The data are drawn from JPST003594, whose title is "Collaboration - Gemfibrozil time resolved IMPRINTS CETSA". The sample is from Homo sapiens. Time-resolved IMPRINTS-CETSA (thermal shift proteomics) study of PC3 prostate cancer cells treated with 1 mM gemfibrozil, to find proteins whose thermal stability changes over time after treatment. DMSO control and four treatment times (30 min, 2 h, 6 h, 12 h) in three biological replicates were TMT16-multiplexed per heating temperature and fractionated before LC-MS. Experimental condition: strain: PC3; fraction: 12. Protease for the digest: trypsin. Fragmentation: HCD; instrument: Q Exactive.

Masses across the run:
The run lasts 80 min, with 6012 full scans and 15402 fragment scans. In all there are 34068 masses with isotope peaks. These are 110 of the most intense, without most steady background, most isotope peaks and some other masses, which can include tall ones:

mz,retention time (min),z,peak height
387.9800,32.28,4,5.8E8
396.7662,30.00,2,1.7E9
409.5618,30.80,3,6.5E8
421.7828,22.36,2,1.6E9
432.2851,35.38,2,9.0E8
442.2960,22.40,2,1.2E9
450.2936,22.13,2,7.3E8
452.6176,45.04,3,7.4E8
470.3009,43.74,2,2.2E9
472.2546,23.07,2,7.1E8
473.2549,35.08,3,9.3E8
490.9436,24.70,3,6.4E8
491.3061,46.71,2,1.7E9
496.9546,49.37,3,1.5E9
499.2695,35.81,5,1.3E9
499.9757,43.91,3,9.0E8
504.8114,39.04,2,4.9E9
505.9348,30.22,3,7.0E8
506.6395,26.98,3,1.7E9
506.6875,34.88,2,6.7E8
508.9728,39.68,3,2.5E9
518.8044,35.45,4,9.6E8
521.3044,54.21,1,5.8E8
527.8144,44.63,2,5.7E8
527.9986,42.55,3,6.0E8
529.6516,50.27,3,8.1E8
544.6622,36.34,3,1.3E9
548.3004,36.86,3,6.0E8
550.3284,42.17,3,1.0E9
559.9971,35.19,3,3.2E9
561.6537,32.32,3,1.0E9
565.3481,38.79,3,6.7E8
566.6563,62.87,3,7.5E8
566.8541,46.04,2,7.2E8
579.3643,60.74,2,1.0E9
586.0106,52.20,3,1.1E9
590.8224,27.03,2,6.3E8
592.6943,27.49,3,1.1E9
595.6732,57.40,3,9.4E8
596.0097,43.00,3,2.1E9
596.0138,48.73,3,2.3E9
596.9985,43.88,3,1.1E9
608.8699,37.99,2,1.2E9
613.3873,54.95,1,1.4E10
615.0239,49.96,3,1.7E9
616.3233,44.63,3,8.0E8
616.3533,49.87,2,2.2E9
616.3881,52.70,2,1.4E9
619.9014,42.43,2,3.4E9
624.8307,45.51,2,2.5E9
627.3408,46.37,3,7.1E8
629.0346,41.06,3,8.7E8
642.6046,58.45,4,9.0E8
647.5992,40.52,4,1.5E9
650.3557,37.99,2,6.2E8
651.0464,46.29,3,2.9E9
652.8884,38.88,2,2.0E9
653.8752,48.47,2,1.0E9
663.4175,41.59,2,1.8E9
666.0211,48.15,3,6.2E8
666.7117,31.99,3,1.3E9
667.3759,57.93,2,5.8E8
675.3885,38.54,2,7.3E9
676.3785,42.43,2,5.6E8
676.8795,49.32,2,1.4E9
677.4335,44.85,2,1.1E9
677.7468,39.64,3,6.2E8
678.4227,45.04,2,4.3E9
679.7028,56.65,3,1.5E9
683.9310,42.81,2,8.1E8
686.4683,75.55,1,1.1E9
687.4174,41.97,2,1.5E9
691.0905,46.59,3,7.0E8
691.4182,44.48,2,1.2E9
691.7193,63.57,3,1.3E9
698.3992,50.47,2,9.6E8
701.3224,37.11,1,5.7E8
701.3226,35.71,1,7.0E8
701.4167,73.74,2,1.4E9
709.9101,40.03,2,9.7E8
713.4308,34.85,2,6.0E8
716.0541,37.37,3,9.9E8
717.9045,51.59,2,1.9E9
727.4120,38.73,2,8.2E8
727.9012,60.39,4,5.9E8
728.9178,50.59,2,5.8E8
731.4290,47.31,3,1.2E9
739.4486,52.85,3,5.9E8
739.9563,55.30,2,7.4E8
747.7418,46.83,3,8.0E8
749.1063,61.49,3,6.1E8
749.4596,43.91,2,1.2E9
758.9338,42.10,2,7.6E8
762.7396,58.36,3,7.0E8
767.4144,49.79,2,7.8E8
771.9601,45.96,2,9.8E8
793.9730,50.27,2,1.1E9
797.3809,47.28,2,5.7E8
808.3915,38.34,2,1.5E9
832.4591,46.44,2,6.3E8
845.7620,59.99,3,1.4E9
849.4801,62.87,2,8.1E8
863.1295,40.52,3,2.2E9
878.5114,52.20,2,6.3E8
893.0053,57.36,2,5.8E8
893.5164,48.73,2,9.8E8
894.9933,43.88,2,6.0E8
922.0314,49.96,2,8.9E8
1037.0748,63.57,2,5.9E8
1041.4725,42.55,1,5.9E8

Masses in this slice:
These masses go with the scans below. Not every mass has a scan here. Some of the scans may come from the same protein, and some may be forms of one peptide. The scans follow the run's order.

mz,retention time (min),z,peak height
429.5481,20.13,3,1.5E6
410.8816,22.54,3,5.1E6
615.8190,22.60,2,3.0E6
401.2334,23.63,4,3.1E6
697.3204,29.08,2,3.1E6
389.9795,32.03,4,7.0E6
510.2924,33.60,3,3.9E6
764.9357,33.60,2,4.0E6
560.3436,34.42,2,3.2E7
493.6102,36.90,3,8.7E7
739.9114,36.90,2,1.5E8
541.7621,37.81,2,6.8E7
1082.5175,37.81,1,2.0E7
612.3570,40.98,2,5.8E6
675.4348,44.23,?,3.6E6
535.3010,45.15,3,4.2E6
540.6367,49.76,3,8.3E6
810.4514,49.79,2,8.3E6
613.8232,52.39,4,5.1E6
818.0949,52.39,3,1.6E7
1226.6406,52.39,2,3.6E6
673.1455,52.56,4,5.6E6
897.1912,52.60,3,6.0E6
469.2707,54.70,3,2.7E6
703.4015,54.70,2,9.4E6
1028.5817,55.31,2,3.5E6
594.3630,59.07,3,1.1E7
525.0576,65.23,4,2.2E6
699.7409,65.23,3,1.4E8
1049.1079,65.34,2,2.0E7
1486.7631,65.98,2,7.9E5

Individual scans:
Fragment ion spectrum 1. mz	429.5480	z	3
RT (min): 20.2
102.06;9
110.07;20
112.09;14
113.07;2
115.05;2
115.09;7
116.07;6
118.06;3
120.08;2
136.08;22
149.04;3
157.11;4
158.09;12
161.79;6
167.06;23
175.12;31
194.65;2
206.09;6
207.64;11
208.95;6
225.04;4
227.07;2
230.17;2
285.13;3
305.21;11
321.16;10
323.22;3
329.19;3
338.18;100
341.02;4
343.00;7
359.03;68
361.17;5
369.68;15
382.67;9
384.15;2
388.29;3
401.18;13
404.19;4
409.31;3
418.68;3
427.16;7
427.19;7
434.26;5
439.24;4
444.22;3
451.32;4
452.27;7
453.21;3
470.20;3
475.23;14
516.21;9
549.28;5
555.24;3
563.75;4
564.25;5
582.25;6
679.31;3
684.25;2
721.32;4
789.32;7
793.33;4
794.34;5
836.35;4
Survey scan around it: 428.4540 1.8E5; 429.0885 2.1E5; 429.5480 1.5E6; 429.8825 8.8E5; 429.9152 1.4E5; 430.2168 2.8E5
Likeliest peptide: (+304.21)-EN(+0.98)REDYR
Probability correct: 99%
Fragment assignments:
m/z 102.06: immonium E
m/z 112.09: immonium R-NH3
m/z 136.08: immonium Y
m/z 157.11: y1-H2O
m/z 158.09: y1-NH3
m/z 175.12: y1
m/z 305.21: whole tag
m/z 321.16: y2-NH3
m/z 338.18: y2
m/z 361.17: y5-NH3++
m/z 369.68: y5++
m/z 401.18: int. N(+0.98)RE
m/z 418.68: y6-NH3++
m/z 427.19: y6++
m/z 434.26: b1
m/z 453.21: y3
m/z 475.23: b5++
m/z 516.21: int. N(+0.98)RED
m/z 549.28: b2
m/z 564.25: y4-H2O
m/z 582.25: y4
m/z 721.32: y5-NH3
m/z 836.35: y6-NH3

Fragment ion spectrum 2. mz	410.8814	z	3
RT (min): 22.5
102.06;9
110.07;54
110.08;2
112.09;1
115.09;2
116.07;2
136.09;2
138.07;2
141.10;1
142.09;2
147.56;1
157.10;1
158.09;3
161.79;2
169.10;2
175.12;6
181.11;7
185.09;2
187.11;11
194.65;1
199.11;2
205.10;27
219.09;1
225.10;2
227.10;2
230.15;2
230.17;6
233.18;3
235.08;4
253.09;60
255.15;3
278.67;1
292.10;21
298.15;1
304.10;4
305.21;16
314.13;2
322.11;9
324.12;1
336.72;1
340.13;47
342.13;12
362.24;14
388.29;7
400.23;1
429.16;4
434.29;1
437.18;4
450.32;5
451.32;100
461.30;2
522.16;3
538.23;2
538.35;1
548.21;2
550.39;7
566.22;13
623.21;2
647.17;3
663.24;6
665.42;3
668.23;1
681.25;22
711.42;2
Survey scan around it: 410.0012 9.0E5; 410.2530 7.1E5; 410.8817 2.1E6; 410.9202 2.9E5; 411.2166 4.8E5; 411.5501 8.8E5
Likeliest peptide: HDSPEDVK(+304.21)
Probability correct: 99%
Fragment assignments:
m/z 102.06: immonium E
m/z 110.07: immonium H
m/z 157.10: int. SP-CO
m/z 185.09: int. SP
m/z 199.11: int. PE-CO
m/z 219.09: b4++
m/z 225.10: a2
m/z 227.10: int. PE
m/z 235.08: b2-H2O
m/z 253.09: b2
m/z 305.21: whole tag
m/z 314.13: int. SPE
m/z 322.11: b3-H2O
m/z 324.12: int. PED-H2O
m/z 340.13: b3
m/z 342.13: int. PED
m/z 429.16: int. DSPE
m/z 434.29: y1-NH3
m/z 437.18: b4
m/z 451.32: y1
m/z 538.23: a5
m/z 548.21: b5-H2O
m/z 550.39: y2
m/z 566.22: b5
m/z 663.24: b6-H2O
m/z 665.42: y3
m/z 681.25: b6

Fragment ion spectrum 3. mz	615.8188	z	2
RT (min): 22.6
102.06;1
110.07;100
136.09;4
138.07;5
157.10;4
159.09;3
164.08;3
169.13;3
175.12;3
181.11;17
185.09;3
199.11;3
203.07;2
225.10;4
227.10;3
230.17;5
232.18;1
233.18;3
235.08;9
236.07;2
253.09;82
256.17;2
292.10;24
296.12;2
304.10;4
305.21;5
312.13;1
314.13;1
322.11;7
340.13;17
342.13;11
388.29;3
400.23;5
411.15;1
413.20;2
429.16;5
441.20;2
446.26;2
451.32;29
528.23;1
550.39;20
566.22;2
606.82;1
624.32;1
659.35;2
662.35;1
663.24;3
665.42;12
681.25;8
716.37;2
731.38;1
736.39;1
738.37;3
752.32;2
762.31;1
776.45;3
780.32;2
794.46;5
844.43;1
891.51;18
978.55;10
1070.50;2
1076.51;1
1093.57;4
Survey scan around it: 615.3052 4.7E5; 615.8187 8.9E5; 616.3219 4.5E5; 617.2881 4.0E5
Same neutral mass as scan 2, at another charge and at about the same time. The peaks in common include that scan's b2, b3, b5, b6, y1, y2 and y3.
Likeliest peptide: HDSPEDVK(+304.21)
Probability correct: 99%
Fragment assignments:
m/z 102.06: immonium E
m/z 110.07: immonium H
m/z 157.10: int. SP-CO
m/z 185.09: int. SP
m/z 199.11: int. PE-CO
m/z 203.07: int. DS
m/z 225.10: a2
m/z 227.10: int. PE
m/z 235.08: b2-H2O
m/z 253.09: b2
m/z 296.12: int. SPE-H2O
m/z 305.21: whole tag
m/z 312.13: a3
m/z 314.13: int. SPE
m/z 322.11: b3-H2O
m/z 340.13: b3
m/z 342.13: int. PED
m/z 429.16: int. DSPE
m/z 441.20: int. PEDV
m/z 446.26: y5++
m/z 451.32: y1
m/z 550.39: y2
m/z 566.22: b5
m/z 606.82: precursor-H2O++
m/z 663.24: b6-H2O
m/z 665.42: y3
m/z 681.25: b6
m/z 752.32: a7
m/z 762.31: b7-H2O
m/z 776.45: y4-H2O
m/z 780.32: b7
m/z 794.46: y4
m/z 891.51: y5
m/z 978.55: y6
m/z 1093.57: y7

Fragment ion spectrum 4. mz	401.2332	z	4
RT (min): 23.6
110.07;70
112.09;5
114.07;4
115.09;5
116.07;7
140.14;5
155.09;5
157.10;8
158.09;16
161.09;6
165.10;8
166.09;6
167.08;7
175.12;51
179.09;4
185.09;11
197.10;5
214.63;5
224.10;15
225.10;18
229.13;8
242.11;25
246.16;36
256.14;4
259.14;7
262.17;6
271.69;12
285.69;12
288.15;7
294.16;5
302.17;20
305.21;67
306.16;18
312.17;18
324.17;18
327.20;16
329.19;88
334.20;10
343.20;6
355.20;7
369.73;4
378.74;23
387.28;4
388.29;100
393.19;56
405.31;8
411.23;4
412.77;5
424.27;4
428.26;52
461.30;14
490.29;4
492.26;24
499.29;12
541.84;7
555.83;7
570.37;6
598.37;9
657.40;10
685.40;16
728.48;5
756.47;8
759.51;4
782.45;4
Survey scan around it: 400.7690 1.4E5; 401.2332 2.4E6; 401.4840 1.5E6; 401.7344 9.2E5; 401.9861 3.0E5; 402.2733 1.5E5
Likeliest peptide: VSHK(+304.21)PSGLVM(+15.99)AR
Probability correct: 99%
Fragment assignments:
m/z 110.07: immonium H
m/z 112.09: immonium R-NH3
m/z 158.09: y1-NH3
m/z 175.12: y1
m/z 224.10: int. PSG-H2O
m/z 229.13: y2-NH3
m/z 242.11: int. PSG
m/z 246.16: y2
m/z 305.21: whole tag
m/z 306.16: b3-H2O
m/z 324.17: b3
m/z 329.19: y3-CH4SO
m/z 355.20: int. PSGL
m/z 369.73: b4-H2O++
m/z 378.74: b4++
m/z 393.19: y3
m/z 428.26: y4-CH4SO
m/z 490.29: b7-H2O++
m/z 492.26: y4
m/z 499.29: b7++
m/z 555.83: b8++
m/z 598.37: y6-CH4SO
m/z 657.40: int. SHK(+304.21)
m/z 685.40: y7-CH4SO
m/z 728.48: a4
m/z 756.47: b4
m/z 782.45: y8-CH4SO

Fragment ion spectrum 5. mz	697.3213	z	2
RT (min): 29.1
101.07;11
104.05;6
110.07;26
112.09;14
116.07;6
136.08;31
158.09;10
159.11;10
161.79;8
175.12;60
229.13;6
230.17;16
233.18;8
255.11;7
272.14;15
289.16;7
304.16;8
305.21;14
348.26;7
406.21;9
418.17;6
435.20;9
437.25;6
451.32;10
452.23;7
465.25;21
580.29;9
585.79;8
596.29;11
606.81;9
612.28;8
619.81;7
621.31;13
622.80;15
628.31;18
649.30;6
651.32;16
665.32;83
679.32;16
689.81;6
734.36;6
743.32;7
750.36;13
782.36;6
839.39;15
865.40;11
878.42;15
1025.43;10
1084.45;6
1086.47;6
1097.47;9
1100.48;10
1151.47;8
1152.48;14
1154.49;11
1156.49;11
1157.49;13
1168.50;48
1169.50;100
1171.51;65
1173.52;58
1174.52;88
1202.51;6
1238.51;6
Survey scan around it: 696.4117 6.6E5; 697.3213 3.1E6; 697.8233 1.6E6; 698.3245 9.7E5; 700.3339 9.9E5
Likeliest peptide: (+304.21)-C(+57.02)M(+15.99)MAQYNR
Probability correct: 80%
Alternatives: (+304.21)-C(+57.02)MM(+15.99)AQYNR (prob. 15%)
Positional isomers that this scan does not fully resolve.
Fragment assignments (top candidate):
m/z 101.07: immonium Q
m/z 104.05: immonium M
m/z 112.09: immonium R-NH3
m/z 136.08: immonium Y
m/z 158.09: y1-NH3
m/z 175.12: y1
m/z 272.14: y2-NH3
m/z 289.16: y2
m/z 305.21: whole tag
m/z 435.20: y3-NH3
m/z 437.25: a1
m/z 452.23: y3
m/z 465.25: b1
m/z 580.29: y4
m/z 612.28: b2
m/z 651.32: y5
m/z 665.32: precursor-CH4SO++
m/z 679.32: b3-CH4SO
m/z 743.32: b3
m/z 750.36: b4-CH4SO
m/z 782.36: y6
m/z 865.40: y7-CH4SO
m/z 878.42: b5-CH4SO
m/z 1202.51: b7-NH3

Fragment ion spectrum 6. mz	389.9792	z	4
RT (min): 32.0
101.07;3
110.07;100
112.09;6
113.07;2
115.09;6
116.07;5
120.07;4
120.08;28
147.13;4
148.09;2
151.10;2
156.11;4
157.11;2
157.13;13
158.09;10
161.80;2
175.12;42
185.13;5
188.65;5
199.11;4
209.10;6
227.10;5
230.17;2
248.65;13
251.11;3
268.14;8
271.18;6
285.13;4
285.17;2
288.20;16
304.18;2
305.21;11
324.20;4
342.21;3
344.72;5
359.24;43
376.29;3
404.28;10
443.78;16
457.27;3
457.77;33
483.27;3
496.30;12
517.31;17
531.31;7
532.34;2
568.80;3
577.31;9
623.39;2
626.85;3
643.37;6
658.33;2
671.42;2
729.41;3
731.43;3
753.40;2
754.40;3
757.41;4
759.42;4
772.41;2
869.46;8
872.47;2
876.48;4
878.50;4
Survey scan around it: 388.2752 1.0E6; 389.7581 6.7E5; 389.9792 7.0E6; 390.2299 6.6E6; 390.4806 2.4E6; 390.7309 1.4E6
Likeliest peptide: (+304.21)-VQRPEFHALR
Probability correct: 99%
Fragment assignments:
m/z 101.07: immonium Q
m/z 110.07: immonium H
m/z 112.09: immonium R-NH3
m/z 120.08: immonium F
m/z 157.11: y1-H2O
m/z 157.13: int. AL-CO
m/z 158.09: y1-NH3
m/z 175.12: y1
m/z 185.13: int. AL
m/z 199.11: int. PE-CO
m/z 209.10: int. HA
m/z 227.10: int. PE
m/z 248.65: y4++
m/z 271.18: y2-NH3
m/z 285.13: int. FH
m/z 285.17: int. QR
m/z 288.20: y2
m/z 305.21: whole tag
m/z 342.21: y3-NH3
m/z 344.72: b3++
m/z 359.24: y3
m/z 376.29: a1
m/z 404.28: b1
m/z 457.77: b5++
m/z 496.30: y4
m/z 531.31: b6++
m/z 532.34: b2
m/z 568.80: y9-NH3++
m/z 577.31: y9++
m/z 643.37: y5
m/z 671.42: b3-NH3
m/z 754.40: y6-H2O
m/z 772.41: y6
m/z 869.46: y7

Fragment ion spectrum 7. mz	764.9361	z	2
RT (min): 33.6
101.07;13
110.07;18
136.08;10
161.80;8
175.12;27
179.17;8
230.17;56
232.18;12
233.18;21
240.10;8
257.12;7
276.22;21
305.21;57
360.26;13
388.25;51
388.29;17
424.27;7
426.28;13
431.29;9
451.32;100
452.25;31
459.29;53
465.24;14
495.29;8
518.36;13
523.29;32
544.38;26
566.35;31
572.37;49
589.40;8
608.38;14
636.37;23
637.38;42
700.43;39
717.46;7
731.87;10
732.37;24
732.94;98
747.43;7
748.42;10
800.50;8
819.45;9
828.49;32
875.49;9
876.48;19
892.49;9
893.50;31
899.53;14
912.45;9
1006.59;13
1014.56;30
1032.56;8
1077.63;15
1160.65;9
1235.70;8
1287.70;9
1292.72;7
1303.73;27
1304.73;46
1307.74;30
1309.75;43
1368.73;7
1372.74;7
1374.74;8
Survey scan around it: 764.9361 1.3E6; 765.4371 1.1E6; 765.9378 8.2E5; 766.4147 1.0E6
Likeliest peptide: (+304.21)-M(+15.99)AIQQADK(+304.21)
Probability correct: 99%
Fragment assignments:
m/z 101.07: immonium Q
m/z 305.21: whole tag
m/z 451.32: y1
m/z 452.25: b1
m/z 459.29: b2-CH4SO
m/z 495.29: a2
m/z 523.29: b2
m/z 566.35: y2
m/z 572.37: b3-CH4SO
m/z 608.38: a3
m/z 636.37: b3
m/z 637.38: y3
m/z 700.43: b4-CH4SO
m/z 732.94: precursor-CH4SO++
m/z 747.43: y4-H2O
m/z 748.42: y4-NH3
m/z 828.49: b5-CH4SO
m/z 875.49: y5-H2O
m/z 876.48: y5-NH3
m/z 892.49: b5
m/z 893.50: y5
m/z 899.53: b6-CH4SO
m/z 1006.59: y6
m/z 1014.56: b7-CH4SO
m/z 1077.63: y7

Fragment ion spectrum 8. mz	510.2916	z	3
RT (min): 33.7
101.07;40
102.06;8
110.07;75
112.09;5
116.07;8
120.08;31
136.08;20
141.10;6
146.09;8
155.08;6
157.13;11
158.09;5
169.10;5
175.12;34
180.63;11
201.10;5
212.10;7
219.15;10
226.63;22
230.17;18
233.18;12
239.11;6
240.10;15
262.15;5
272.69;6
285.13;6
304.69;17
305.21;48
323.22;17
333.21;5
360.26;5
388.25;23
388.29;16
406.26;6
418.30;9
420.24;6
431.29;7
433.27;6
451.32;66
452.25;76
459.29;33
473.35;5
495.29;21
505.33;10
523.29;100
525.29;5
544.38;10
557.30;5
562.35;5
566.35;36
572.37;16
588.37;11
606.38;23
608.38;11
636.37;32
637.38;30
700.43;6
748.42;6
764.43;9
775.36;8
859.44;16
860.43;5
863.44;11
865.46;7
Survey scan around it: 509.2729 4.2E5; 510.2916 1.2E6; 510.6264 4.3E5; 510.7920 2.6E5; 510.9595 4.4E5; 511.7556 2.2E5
Same neutral mass as scan 7, at another charge and at about the same time. The peaks in common include scan 7's b1, b2, b3, y1, y2 and y3.
Likeliest peptide: (+304.21)-M(+15.99)AIQQADK(+304.21)
Probability correct: 99%
Fragment assignments:
m/z 101.07: immonium Q
m/z 305.21: whole tag
m/z 451.32: y1
m/z 452.25: b1
m/z 459.29: b2-CH4SO
m/z 495.29: a2
m/z 523.29: b2
m/z 566.35: y2
m/z 572.37: b3-CH4SO
m/z 608.38: a3
m/z 636.37: b3
m/z 637.38: y3
m/z 700.43: b4-CH4SO
m/z 748.42: y4-NH3
m/z 764.43: b4

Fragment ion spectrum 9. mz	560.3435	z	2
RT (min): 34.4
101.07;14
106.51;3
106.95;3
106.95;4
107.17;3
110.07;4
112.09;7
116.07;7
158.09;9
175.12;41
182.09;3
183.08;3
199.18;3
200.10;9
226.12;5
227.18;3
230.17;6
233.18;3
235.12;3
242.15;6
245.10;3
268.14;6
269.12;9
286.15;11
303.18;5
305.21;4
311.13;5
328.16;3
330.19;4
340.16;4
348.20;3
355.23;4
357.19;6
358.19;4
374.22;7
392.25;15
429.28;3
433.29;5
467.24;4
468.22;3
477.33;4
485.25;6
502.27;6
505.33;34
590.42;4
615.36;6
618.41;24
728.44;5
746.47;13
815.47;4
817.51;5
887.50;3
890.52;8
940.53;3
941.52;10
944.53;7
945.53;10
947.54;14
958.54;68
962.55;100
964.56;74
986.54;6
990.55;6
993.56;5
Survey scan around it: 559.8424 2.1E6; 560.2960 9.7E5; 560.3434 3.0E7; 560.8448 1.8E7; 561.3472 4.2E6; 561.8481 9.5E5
Likeliest peptide: (+304.21)-SILQAQR
Probability correct: 55%
Alternatives: (+304.21)-SILQQAR (prob. 20%)
These differ by one swap of neighbours.
Fragment assignments (top candidate):
m/z 101.07: immonium Q
m/z 112.09: immonium R-NH3
m/z 158.09: y1-NH3
m/z 175.12: y1
m/z 286.15: y2-NH3
m/z 303.18: y2
m/z 305.21: whole tag
m/z 328.16: int. QAQ
m/z 355.23: int. ILQ
m/z 357.19: y3-NH3
m/z 374.22: y3
m/z 392.25: b1
m/z 477.33: a2
m/z 485.25: y4-NH3
m/z 502.27: y4
m/z 505.33: b2
m/z 590.42: a3
m/z 615.36: y5
m/z 618.41: b3
m/z 728.44: y6
m/z 746.47: b4
m/z 817.51: b5

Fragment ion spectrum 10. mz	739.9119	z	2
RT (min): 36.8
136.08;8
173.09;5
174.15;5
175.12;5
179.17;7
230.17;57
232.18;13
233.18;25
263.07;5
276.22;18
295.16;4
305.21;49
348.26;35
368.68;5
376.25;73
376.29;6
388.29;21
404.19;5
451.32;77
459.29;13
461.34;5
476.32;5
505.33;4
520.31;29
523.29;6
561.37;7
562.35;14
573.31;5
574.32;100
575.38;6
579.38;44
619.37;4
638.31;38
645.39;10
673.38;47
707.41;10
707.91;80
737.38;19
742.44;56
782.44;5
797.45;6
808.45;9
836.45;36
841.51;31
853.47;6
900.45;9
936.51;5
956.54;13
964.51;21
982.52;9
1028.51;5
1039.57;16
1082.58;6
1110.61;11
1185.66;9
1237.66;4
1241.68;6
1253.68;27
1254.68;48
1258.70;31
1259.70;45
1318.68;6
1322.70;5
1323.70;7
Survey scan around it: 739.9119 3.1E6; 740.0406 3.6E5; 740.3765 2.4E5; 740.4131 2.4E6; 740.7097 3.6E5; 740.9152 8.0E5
Likeliest peptide: (+304.21)-AM(+15.99)DVYQK(+304.21)
Probability correct: 99%
Fragment assignments:
m/z 136.08: immonium Y
m/z 305.21: whole tag
m/z 348.26: a1
m/z 376.25: b1
m/z 451.32: y1
m/z 459.29: b2-CH4SO
m/z 523.29: b2
m/z 561.37: y2-H2O
m/z 562.35: y2-NH3
m/z 574.32: b3-CH4SO
m/z 579.38: y2
m/z 638.31: b3
m/z 673.38: b4-CH4SO
m/z 707.91: precursor-CH4SO++
m/z 737.38: b4
m/z 742.44: y3
m/z 836.45: b5-CH4SO
m/z 841.51: y4
m/z 900.45: b5
m/z 956.54: y5
m/z 964.51: b6-CH4SO
m/z 1028.51: b6
m/z 1039.57: y6-CH4SO

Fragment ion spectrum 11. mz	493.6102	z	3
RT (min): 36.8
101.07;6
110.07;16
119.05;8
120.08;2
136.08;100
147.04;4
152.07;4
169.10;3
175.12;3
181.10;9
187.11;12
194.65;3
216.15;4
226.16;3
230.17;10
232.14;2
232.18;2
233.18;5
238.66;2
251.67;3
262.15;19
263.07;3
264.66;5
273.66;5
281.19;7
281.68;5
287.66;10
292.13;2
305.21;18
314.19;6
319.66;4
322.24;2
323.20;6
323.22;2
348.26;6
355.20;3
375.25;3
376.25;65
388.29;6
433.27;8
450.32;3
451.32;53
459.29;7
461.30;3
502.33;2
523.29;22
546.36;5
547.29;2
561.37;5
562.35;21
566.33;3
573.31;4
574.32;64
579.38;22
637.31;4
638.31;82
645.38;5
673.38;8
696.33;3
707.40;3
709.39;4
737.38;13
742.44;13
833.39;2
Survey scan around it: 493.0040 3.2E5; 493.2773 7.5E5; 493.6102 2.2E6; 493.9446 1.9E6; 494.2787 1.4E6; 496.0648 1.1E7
Same neutral mass as scan 10, at another charge and at about the same time. The peaks in common include scan 10's b1, b2, b3, b4, y1, y2 and y3.
Likeliest peptide: (+304.21)-AM(+15.99)DVYQK(+304.21)
Probability correct: 99%
Fragment assignments:
m/z 101.07: immonium Q
m/z 136.08: immonium Y
m/z 226.16: y1++
m/z 263.07: int. M(+15.99)D
m/z 281.68: y2-NH3++
m/z 292.13: int. YQ
m/z 305.21: whole tag
m/z 348.26: a1
m/z 376.25: b1
m/z 451.32: y1
m/z 459.29: b2-CH4SO
m/z 523.29: b2
m/z 561.37: y2-H2O
m/z 562.35: y2-NH3
m/z 574.32: b3-CH4SO
m/z 579.38: y2
m/z 638.31: b3
m/z 673.38: b4-CH4SO
m/z 709.39: a4
m/z 737.38: b4
m/z 742.44: y3

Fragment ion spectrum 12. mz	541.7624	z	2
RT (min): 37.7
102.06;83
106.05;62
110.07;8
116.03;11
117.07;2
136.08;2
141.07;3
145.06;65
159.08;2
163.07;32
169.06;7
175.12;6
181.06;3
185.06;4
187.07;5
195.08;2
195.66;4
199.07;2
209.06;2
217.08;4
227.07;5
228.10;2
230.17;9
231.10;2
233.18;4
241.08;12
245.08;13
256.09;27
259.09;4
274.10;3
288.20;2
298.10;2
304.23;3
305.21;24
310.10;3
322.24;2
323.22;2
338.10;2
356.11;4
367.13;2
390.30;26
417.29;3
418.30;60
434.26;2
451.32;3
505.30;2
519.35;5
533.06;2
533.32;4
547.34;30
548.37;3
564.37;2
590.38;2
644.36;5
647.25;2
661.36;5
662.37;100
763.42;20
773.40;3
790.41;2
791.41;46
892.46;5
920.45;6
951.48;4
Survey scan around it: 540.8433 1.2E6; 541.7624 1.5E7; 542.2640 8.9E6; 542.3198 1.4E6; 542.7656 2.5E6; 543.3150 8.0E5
Likeliest peptide: (+304.21)-IEDEEGS
Probability correct: 95%
Fragment assignments:
m/z 102.06: immonium E
m/z 106.05: y1
m/z 145.06: y2-H2O
m/z 159.08: int. EG-CO
m/z 163.07: y2
m/z 169.06: int. EG-H2O
m/z 187.07: int. EG
m/z 217.08: int. ED-CO
m/z 227.07: int. ED-H2O
m/z 231.10: int. EE-CO
m/z 241.08: int. EE-H2O
m/z 245.08: int. ED
m/z 259.09: int. EE
m/z 274.10: y3-H2O
m/z 305.21: whole tag
m/z 390.30: a1
m/z 418.30: b1
m/z 519.35: a2
m/z 547.34: b2
m/z 644.36: b3-H2O
m/z 662.37: b3
m/z 763.42: a4
m/z 773.40: b4-H2O
m/z 791.41: b4
m/z 892.46: a5
m/z 920.45: b5

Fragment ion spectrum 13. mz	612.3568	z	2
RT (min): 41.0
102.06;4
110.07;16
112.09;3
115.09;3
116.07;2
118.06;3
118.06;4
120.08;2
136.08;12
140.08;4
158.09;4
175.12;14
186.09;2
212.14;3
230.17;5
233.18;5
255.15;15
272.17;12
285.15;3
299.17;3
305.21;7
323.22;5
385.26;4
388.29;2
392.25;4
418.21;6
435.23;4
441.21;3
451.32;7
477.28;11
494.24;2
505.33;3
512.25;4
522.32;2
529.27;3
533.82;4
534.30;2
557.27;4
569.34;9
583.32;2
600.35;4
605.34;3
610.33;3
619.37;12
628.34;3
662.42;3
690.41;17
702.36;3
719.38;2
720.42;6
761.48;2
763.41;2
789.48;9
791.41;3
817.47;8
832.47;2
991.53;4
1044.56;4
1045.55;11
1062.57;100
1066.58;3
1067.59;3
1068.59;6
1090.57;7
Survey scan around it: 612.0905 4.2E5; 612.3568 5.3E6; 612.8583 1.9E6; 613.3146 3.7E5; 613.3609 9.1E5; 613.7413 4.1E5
Likeliest peptide: (+304.21)-SLNAVYPR
Probability correct: 99%
Fragment assignments:
m/z 112.09: immonium R-NH3
m/z 136.08: immonium Y
m/z 158.09: y1-NH3
m/z 175.12: y1
m/z 255.15: y2-NH3
m/z 272.17: y2
m/z 285.15: int. NAV
m/z 299.17: int. LNA
m/z 305.21: whole tag
m/z 392.25: b1
m/z 418.21: y3-NH3
m/z 435.23: y3
m/z 505.33: b2
m/z 534.30: y4
m/z 605.34: y5
m/z 619.37: b3
m/z 662.42: a4
m/z 690.41: b4
m/z 702.36: y6-NH3
m/z 719.38: y6
m/z 761.48: a5
m/z 789.48: b5
m/z 832.47: y7

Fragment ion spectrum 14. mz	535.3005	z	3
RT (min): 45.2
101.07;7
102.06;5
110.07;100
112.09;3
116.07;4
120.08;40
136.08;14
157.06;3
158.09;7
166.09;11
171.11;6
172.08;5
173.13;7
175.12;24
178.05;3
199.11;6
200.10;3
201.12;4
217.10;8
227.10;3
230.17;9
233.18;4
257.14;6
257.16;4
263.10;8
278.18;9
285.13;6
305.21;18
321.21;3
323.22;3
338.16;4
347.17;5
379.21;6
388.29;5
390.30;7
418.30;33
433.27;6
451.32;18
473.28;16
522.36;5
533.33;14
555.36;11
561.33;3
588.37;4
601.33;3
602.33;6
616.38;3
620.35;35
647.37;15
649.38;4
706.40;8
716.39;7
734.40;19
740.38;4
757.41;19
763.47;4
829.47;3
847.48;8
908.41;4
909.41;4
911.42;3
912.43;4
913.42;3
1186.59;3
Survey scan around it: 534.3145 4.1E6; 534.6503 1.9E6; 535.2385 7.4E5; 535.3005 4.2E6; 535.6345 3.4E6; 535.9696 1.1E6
Likeliest peptide: (+304.21)-LN(+0.98)NSLHFAQVR
Probability correct: 98%
Fragment assignments:
m/z 101.07: immonium Q
m/z 110.07: immonium H
m/z 112.09: immonium R-NH3
m/z 120.08: immonium F
m/z 158.09: y1-NH3
m/z 173.13: int. SL-CO
m/z 175.12: y1
m/z 200.10: int. AQ
m/z 201.12: int. SL
m/z 257.14: int. HF-CO
m/z 257.16: y2-NH3
m/z 285.13: int. HF
m/z 305.21: whole tag
m/z 347.17: int. FAQ
m/z 379.21: y6++
m/z 390.30: a1
m/z 418.30: b1
m/z 473.28: y4
m/z 533.33: b2
m/z 620.35: y5
m/z 647.37: b3
m/z 706.40: a4
m/z 716.39: b4-H2O
m/z 734.40: b4
m/z 740.38: y6-NH3
m/z 757.41: y6
m/z 829.47: b5-H2O
m/z 847.48: b5
m/z 1186.59: y10

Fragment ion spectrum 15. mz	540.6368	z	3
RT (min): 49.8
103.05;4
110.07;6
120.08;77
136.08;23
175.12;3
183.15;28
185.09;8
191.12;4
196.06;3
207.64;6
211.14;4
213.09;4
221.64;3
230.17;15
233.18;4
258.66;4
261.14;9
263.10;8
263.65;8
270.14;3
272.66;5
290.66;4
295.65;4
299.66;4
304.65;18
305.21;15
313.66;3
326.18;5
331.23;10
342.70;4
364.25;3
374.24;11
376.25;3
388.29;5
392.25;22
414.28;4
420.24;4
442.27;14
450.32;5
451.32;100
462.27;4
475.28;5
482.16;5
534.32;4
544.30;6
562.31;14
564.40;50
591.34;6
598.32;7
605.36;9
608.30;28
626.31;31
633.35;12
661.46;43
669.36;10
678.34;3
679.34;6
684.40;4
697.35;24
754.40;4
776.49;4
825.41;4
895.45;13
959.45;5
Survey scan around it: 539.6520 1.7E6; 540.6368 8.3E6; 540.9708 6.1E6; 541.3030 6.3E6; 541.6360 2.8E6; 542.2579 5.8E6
Likeliest peptide: (+304.21)-SM(+15.99)SAFDPLK(+304.21)
Probability correct: 99%
Fragment assignments:
m/z 120.08: immonium F
m/z 183.15: int. PL-CO
m/z 185.09: int. DP-CO
m/z 211.14: int. PL
m/z 213.09: int. DP
m/z 263.10: int. FD
m/z 305.21: whole tag
m/z 331.23: y3++
m/z 364.25: a1
m/z 392.25: b1
m/z 451.32: y1
m/z 475.28: b2-CH4SO
m/z 562.31: b3-CH4SO
m/z 564.40: y2
m/z 598.32: a3
m/z 608.30: b3-H2O
m/z 626.31: b3
m/z 633.35: b4-CH4SO
m/z 661.46: y3
m/z 669.36: a4
m/z 679.34: b4-H2O
m/z 697.35: b4
m/z 776.49: y4
m/z 895.45: b6-CH4SO
m/z 959.45: b6

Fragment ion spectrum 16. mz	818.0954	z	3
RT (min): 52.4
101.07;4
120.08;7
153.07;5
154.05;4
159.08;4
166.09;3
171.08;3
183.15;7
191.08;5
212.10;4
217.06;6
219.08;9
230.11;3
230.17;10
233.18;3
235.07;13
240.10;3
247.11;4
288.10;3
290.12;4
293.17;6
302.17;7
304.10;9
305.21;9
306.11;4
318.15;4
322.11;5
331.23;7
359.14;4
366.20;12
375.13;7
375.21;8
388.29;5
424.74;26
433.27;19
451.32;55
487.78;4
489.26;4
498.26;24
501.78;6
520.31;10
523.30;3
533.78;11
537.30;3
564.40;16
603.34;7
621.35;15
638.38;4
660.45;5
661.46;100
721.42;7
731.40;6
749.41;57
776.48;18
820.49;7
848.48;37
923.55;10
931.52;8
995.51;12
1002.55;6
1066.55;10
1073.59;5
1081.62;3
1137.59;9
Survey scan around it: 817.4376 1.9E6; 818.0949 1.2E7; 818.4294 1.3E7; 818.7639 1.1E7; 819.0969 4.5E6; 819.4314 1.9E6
Relative to scan 15, this peptide measures about 832.38 Da heavier. The peaks in common include scan 15's y1, y2, y3, y3++ and y4.
Likeliest peptide: (+304.21)-QSTQVM(+15.99)AASM(+15.99)SAFDPLK(+304.21)
Probability correct: 99%
Fragment assignments:
m/z 101.07: immonium Q
m/z 120.08: immonium F
m/z 159.08: int. AS
m/z 191.08: int. M(+15.99)A-CO
m/z 212.10: int. TQ-H2O
m/z 217.06: int. SM(+15.99)-H2O
m/z 219.08: int. M(+15.99)A
m/z 230.11: int. TQ
m/z 235.07: int. SM(+15.99)
m/z 247.11: int. VM(+15.99)
m/z 288.10: int. ASM(+15.99)-H2O
m/z 290.12: int. M(+15.99)AA
m/z 304.10: int. SM(+15.99)S-H2O
m/z 305.21: whole tag
m/z 306.11: int. ASM(+15.99)
m/z 318.15: int. VM(+15.99)A
m/z 322.11: int. SM(+15.99)S
m/z 331.23: y3++
m/z 433.27: b1
m/z 451.32: y1
m/z 520.31: b2
m/z 564.40: y2
m/z 603.34: b3-H2O
m/z 621.35: b3
m/z 661.46: y3
m/z 721.42: a4
m/z 731.40: b4-H2O
m/z 749.41: b4
m/z 776.48: y4
m/z 820.49: a5
m/z 848.48: b5
m/z 923.55: y5
m/z 931.52: b6-CH4SO
m/z 995.51: b6
m/z 1002.55: b7-CH4SO
m/z 1066.55: b7
m/z 1073.59: b8-CH4SO
m/z 1081.62: y7
m/z 1137.59: b8

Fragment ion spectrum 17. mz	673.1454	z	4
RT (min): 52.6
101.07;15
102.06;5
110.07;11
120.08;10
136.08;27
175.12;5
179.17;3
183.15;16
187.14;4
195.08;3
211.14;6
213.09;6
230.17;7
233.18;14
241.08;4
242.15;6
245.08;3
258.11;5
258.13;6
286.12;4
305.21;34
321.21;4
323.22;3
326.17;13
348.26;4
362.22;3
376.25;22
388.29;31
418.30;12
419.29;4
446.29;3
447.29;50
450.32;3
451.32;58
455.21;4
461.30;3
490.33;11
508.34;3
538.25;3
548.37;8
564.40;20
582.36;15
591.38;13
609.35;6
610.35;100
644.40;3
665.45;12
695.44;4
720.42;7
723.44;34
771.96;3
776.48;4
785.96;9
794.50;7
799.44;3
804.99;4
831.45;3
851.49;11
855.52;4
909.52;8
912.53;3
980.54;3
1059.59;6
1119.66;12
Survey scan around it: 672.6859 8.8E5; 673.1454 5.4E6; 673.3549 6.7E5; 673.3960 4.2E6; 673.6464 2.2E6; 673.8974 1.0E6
Likeliest peptide: (+304.21)-AAYLQETGK(+304.21)PLDETLK(+304.21)
Probability correct: 99%
Fragment assignments:
m/z 101.07: immonium Q
m/z 102.06: immonium E
m/z 136.08: immonium Y
m/z 183.15: int. PL-CO
m/z 211.14: int. PL
m/z 242.15: int. LQ
m/z 245.08: int. DE
m/z 258.11: int. QE
m/z 305.21: whole tag
m/z 326.17: int. PLD
m/z 348.26: a1
m/z 376.25: b1
m/z 419.29: a2
m/z 447.29: b2
m/z 451.32: y1
m/z 455.21: int. PLDE
m/z 490.33: int. GK(+304.21)
m/z 564.40: y2
m/z 582.36: a3
m/z 591.38: int. TGK(+304.21)
m/z 610.35: b3
m/z 665.45: y3
m/z 695.44: a4
m/z 720.42: int. ETGK(+304.21)
m/z 723.44: b4
m/z 776.48: y8++
m/z 785.96: b9++
m/z 794.50: y4
m/z 804.99: y9++
m/z 851.49: b5
m/z 855.52: y10++
m/z 909.52: y5
m/z 980.54: b6
m/z 1119.66: y7

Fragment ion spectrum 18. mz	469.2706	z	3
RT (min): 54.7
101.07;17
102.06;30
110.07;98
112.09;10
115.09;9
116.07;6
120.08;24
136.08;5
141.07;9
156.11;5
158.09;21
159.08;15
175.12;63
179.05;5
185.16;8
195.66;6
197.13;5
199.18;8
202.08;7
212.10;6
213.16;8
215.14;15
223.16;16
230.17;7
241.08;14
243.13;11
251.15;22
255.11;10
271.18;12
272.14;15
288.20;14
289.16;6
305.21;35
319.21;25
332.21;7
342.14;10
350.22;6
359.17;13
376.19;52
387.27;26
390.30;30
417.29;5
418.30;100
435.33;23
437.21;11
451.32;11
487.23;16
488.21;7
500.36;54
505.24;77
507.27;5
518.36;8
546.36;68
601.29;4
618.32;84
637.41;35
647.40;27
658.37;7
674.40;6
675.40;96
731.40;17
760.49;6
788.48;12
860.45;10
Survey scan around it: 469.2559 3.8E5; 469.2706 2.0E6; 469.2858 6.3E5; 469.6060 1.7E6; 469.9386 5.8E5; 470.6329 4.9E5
Likeliest peptide: (+304.21)-LQELLESNR
Probability correct: 99%
Fragment assignments:
m/z 101.07: immonium Q
m/z 102.06: immonium E
m/z 112.09: immonium R-NH3
m/z 158.09: y1-NH3
m/z 175.12: y1
m/z 202.08: int. SN
m/z 215.14: int. EL-CO
m/z 243.13: int. EL
m/z 272.14: y2-NH3
m/z 289.16: y2
m/z 305.21: whole tag
m/z 359.17: y3-NH3
m/z 376.19: y3
m/z 390.30: a1
m/z 418.30: b1
m/z 487.23: y4-H2O
m/z 488.21: y4-NH3
m/z 505.24: y4
m/z 518.36: a2
m/z 546.36: b2
m/z 601.29: y5-NH3
m/z 618.32: y5
m/z 647.40: a3
m/z 658.37: b3-NH3
m/z 675.40: b3
m/z 731.40: y6
m/z 760.49: a4
m/z 788.48: b4
m/z 860.45: y7

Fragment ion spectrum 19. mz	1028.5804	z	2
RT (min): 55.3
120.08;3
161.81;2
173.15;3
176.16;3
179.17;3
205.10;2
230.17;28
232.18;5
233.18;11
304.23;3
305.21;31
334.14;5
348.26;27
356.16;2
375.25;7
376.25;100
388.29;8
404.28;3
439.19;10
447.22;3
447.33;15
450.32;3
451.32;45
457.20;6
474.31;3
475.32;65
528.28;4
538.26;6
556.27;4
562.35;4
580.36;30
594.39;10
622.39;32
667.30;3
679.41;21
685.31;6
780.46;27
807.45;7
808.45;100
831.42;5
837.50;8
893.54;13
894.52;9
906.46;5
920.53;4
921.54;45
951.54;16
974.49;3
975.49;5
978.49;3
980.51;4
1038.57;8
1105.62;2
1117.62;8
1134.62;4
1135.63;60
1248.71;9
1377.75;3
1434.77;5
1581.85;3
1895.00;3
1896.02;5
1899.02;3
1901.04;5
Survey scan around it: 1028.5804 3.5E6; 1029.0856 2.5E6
Likeliest peptide: (+304.21)-AVFGELPSGGGTVEK(+304.21)
Probability correct: 99%
Fragment assignments:
m/z 120.08: immonium F
m/z 205.10: int. FG
m/z 305.21: whole tag
m/z 334.14: int. FGE
m/z 348.26: a1
m/z 356.16: int. PSGGG
m/z 376.25: b1
m/z 447.22: int. FGEL
m/z 447.33: a2
m/z 451.32: y1
m/z 457.20: int. PSGGGT
m/z 475.32: b2
m/z 562.35: y2-H2O
m/z 580.36: y2
m/z 594.39: a3
m/z 622.39: b3
m/z 679.41: b4
m/z 780.46: a5
m/z 808.45: b5
m/z 837.50: y5
m/z 893.54: a6
m/z 894.52: y6
m/z 921.54: b6
m/z 951.54: y7
m/z 1038.57: y8
m/z 1105.62: b8
m/z 1117.62: y9-H2O
m/z 1135.63: y9
m/z 1248.71: y10
m/z 1434.77: y12
m/z 1581.85: y13

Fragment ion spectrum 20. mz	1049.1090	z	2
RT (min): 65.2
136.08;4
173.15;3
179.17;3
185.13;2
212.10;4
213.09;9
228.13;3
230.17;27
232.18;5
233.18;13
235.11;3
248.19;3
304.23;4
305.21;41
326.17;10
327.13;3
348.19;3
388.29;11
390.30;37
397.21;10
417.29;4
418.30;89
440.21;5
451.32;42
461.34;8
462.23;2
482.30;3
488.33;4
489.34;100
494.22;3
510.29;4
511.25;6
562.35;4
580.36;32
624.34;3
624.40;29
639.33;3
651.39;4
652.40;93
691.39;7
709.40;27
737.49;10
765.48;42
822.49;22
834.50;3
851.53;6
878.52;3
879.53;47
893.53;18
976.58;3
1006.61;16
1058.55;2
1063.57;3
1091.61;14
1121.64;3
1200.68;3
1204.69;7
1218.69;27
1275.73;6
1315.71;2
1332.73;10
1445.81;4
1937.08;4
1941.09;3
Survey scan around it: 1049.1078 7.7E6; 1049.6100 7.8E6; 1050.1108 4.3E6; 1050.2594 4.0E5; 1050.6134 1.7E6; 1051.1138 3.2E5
Likeliest peptide: (+304.21)-LAYINPDLALEEK(+304.21)
Probability correct: 99%
Fragment assignments:
m/z 136.08: immonium Y
m/z 185.13: int. LA
m/z 212.10: int. NP
m/z 213.09: int. PD
m/z 228.13: int. IN
m/z 235.11: int. AY
m/z 305.21: whole tag
m/z 326.17: int. PDL
m/z 327.13: int. NPD
m/z 348.19: int. AYI
m/z 390.30: a1
m/z 397.21: int. PDLA
m/z 418.30: b1
m/z 440.21: int. INPD
m/z 451.32: y1
m/z 461.34: a2
m/z 462.23: int. AYIN
m/z 489.34: b2
m/z 510.29: int. PDLAL
m/z 562.35: y2-H2O
m/z 580.36: y2
m/z 624.40: a3
m/z 639.33: int. PDLALE
m/z 652.40: b3
m/z 691.39: y3-H2O
m/z 709.40: y3
m/z 737.49: a4
m/z 765.48: b4
m/z 822.49: y4
m/z 851.53: a5
m/z 879.53: b5
m/z 893.53: y5
m/z 976.58: b6
m/z 1006.61: y6
m/z 1091.61: b7
m/z 1121.64: y7
m/z 1200.68: y8-H2O
m/z 1204.69: b8
m/z 1218.69: y8
m/z 1275.73: b9
m/z 1315.71: y9-NH3
m/z 1332.73: y9
m/z 1445.81: y10

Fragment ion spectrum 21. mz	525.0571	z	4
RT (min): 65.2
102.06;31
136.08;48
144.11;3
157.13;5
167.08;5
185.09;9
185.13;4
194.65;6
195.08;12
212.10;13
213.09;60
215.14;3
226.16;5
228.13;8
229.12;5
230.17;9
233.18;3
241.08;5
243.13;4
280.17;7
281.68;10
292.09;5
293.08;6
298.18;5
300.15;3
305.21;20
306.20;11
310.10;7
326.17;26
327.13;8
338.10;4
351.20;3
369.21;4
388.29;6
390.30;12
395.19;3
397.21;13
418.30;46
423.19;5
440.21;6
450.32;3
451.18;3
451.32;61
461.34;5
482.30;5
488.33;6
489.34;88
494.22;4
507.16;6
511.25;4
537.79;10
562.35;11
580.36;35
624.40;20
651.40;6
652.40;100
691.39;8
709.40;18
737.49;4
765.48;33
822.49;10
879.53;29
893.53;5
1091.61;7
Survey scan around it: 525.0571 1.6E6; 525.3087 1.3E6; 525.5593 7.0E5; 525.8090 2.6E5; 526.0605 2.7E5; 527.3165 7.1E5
The same neutral mass as scan 20, in a different charge state and at about the same time. The peaks in common include scan 20's b4, b5, b7, y1, y2, y3, y4 and y5.
Likeliest peptide: (+304.21)-LAYINPDLALEEK(+304.21)
Probability correct: 99%
Fragment assignments:
m/z 102.06: immonium E
m/z 136.08: immonium Y
m/z 157.13: int. LA-CO
m/z 185.09: int. PD-CO
m/z 185.13: int. LA
m/z 212.10: int. NP
m/z 213.09: int. PD
m/z 215.14: int. LE-CO
m/z 226.16: y1++
m/z 228.13: int. IN
m/z 229.12: int. DL
m/z 243.13: int. LE
m/z 281.68: y2-H2O++
m/z 300.15: int. DLA
m/z 305.21: whole tag
m/z 326.17: int. PDL
m/z 327.13: int. NPD
m/z 390.30: a1
m/z 397.21: int. PDLA
m/z 418.30: b1
m/z 440.21: int. INPD
m/z 451.32: y1
m/z 461.34: a2
m/z 489.34: b2
m/z 562.35: y2-H2O
m/z 580.36: y2
m/z 624.40: a3
m/z 652.40: b3
m/z 691.39: y3-H2O
m/z 709.40: y3
m/z 737.49: a4
m/z 765.48: b4
m/z 822.49: y4
m/z 879.53: b5
m/z 893.53: y5
m/z 1091.61: b7

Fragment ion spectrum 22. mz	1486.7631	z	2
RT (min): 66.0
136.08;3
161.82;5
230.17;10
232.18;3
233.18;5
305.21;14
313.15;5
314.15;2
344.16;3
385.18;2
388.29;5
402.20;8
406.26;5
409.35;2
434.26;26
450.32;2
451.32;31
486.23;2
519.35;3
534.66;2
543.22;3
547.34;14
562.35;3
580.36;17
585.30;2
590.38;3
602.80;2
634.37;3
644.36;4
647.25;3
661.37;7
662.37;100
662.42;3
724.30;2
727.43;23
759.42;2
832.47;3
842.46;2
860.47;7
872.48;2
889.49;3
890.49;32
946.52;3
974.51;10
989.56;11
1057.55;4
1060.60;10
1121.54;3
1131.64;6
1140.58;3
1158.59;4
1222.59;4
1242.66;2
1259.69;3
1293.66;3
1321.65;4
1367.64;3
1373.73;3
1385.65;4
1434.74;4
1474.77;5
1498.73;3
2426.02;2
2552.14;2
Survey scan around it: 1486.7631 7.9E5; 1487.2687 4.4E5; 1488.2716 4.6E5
Likeliest peptide: (+304.21)-ELDPTNM(+15.99)TYITNQAAVYFEK(+304.21)
Probability correct: 99%
Fragment assignments:
m/z 136.08: immonium Y
m/z 305.21: whole tag
m/z 313.15: int. PTN
m/z 314.15: int. NQA
m/z 344.16: int. TNQ
m/z 385.18: int. NQAA
m/z 406.26: a1
m/z 434.26: b1
m/z 451.32: y1
m/z 519.35: a2
m/z 547.34: b2
m/z 562.35: y2-H2O
m/z 580.36: y2
m/z 634.37: a3
m/z 644.36: b3-H2O
m/z 662.37: b3
m/z 724.30: int. PTNM(+15.99)TY
m/z 727.43: y3
m/z 759.42: b4
m/z 832.47: a5
m/z 842.46: b5-H2O
m/z 860.47: b5
m/z 872.48: y4-H2O
m/z 890.49: y4
m/z 946.52: a6
m/z 974.51: b6
m/z 989.56: y5
m/z 1057.55: b7-CH4SO
m/z 1060.60: y6
m/z 1121.54: b7
m/z 1131.64: y7
m/z 1158.59: b8-CH4SO
m/z 1222.59: b8
m/z 1242.66: y8-NH3
m/z 1259.69: y8
m/z 1321.65: b9-CH4SO
m/z 1367.64: b9-H2O
m/z 1373.73: y9
m/z 1385.65: b9
m/z 1434.74: b10-CH4SO
m/z 1474.77: y10
m/z 1498.73: b10

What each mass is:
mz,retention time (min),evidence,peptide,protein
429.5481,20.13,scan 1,(+304.21)-EN(+0.98)REDYR,STIP1
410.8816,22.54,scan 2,HDSPEDVK(+304.21),STIP1
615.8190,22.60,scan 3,HDSPEDVK(+304.21),STIP1
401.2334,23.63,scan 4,VSHK(+304.21)PSGLVM(+15.99)AR,MAP2K1
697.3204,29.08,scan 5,(+304.21)-C(+57.02)M(+15.99)MAQYNR (site uncertain),STIP1
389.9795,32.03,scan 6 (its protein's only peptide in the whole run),(+304.21)-VQRPEFHALR,ACY1 (rests on one peptide)
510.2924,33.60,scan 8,(+304.21)-M(+15.99)AIQQADK(+304.21),NAA25
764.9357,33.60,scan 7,(+304.21)-M(+15.99)AIQQADK(+304.21),NAA25
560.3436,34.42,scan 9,(+304.21)-SILQAQR (uncertain),-
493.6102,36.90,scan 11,(+304.21)-AM(+15.99)DVYQK(+304.21),STIP1
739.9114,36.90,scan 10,(+304.21)-AM(+15.99)DVYQK(+304.21),STIP1
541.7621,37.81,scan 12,(+304.21)-IEDEEGS,PCNA (or a close relative)
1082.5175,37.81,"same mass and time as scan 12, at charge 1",(+304.21)-IEDEEGS,PCNA (or a close relative)
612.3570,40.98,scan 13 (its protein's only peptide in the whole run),(+304.21)-SLNAVYPR,OAS3 (rests on one peptide)
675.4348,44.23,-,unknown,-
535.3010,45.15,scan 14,(+304.21)-LN(+0.98)NSLHFAQVR,NAA25
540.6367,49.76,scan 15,(+304.21)-SM(+15.99)SAFDPLK(+304.21),TFG
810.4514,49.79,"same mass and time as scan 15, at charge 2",(+304.21)-SM(+15.99)SAFDPLK(+304.21),TFG
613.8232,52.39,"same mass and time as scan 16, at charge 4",(+304.21)-QSTQVM(+15.99)AASM(+15.99)SAFDPLK(+304.21),TFG
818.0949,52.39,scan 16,(+304.21)-QSTQVM(+15.99)AASM(+15.99)SAFDPLK(+304.21),TFG
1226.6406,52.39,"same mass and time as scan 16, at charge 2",(+304.21)-QSTQVM(+15.99)AASM(+15.99)SAFDPLK(+304.21),TFG
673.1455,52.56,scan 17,(+304.21)-AAYLQETGK(+304.21)PLDETLK(+304.21),ANXA1
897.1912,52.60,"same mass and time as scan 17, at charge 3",(+304.21)-AAYLQETGK(+304.21)PLDETLK(+304.21),ANXA1
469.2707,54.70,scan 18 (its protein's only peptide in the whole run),(+304.21)-LQELLESNR,BBLN (rests on one peptide)
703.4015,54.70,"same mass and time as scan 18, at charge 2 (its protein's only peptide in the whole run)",(+304.21)-LQELLESNR,BBLN (rests on one peptide)
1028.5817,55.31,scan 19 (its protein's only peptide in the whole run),(+304.21)-AVFGELPSGGGTVEK(+304.21),GALM (rests on one peptide)
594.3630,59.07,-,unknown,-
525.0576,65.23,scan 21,(+304.21)-LAYINPDLALEEK(+304.21),STIP1
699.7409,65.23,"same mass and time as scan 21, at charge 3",(+304.21)-LAYINPDLALEEK(+304.21),STIP1
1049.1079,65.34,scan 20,(+304.21)-LAYINPDLALEEK(+304.21),STIP1
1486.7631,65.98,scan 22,(+304.21)-ELDPTNM(+15.99)TYITNQAAVYFEK(+304.21),STIP1

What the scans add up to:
- Scans 1, 2, 3, 5, 10, 11, 20, 21 and 22: 6 peptides of Stress-induced-phosphoprotein 1 (STIP1, P31948). These scans cover residues 253-272, 291-297, 352-364, 447-453 and 471-486 of its 543 residues.
- Scans 7, 8 and 14: 2 peptides of N-alpha-acetyltransferase 25, NatB auxiliary subunit (NAA25, Q14CX7). These scans cover residues 29-36 and 603-613 of its 972 residues.
- Scans 15 and 16: 2 peptides of Protein TFG (TFG, Q92734). These scans cover residues 156-172 of its 400 residues.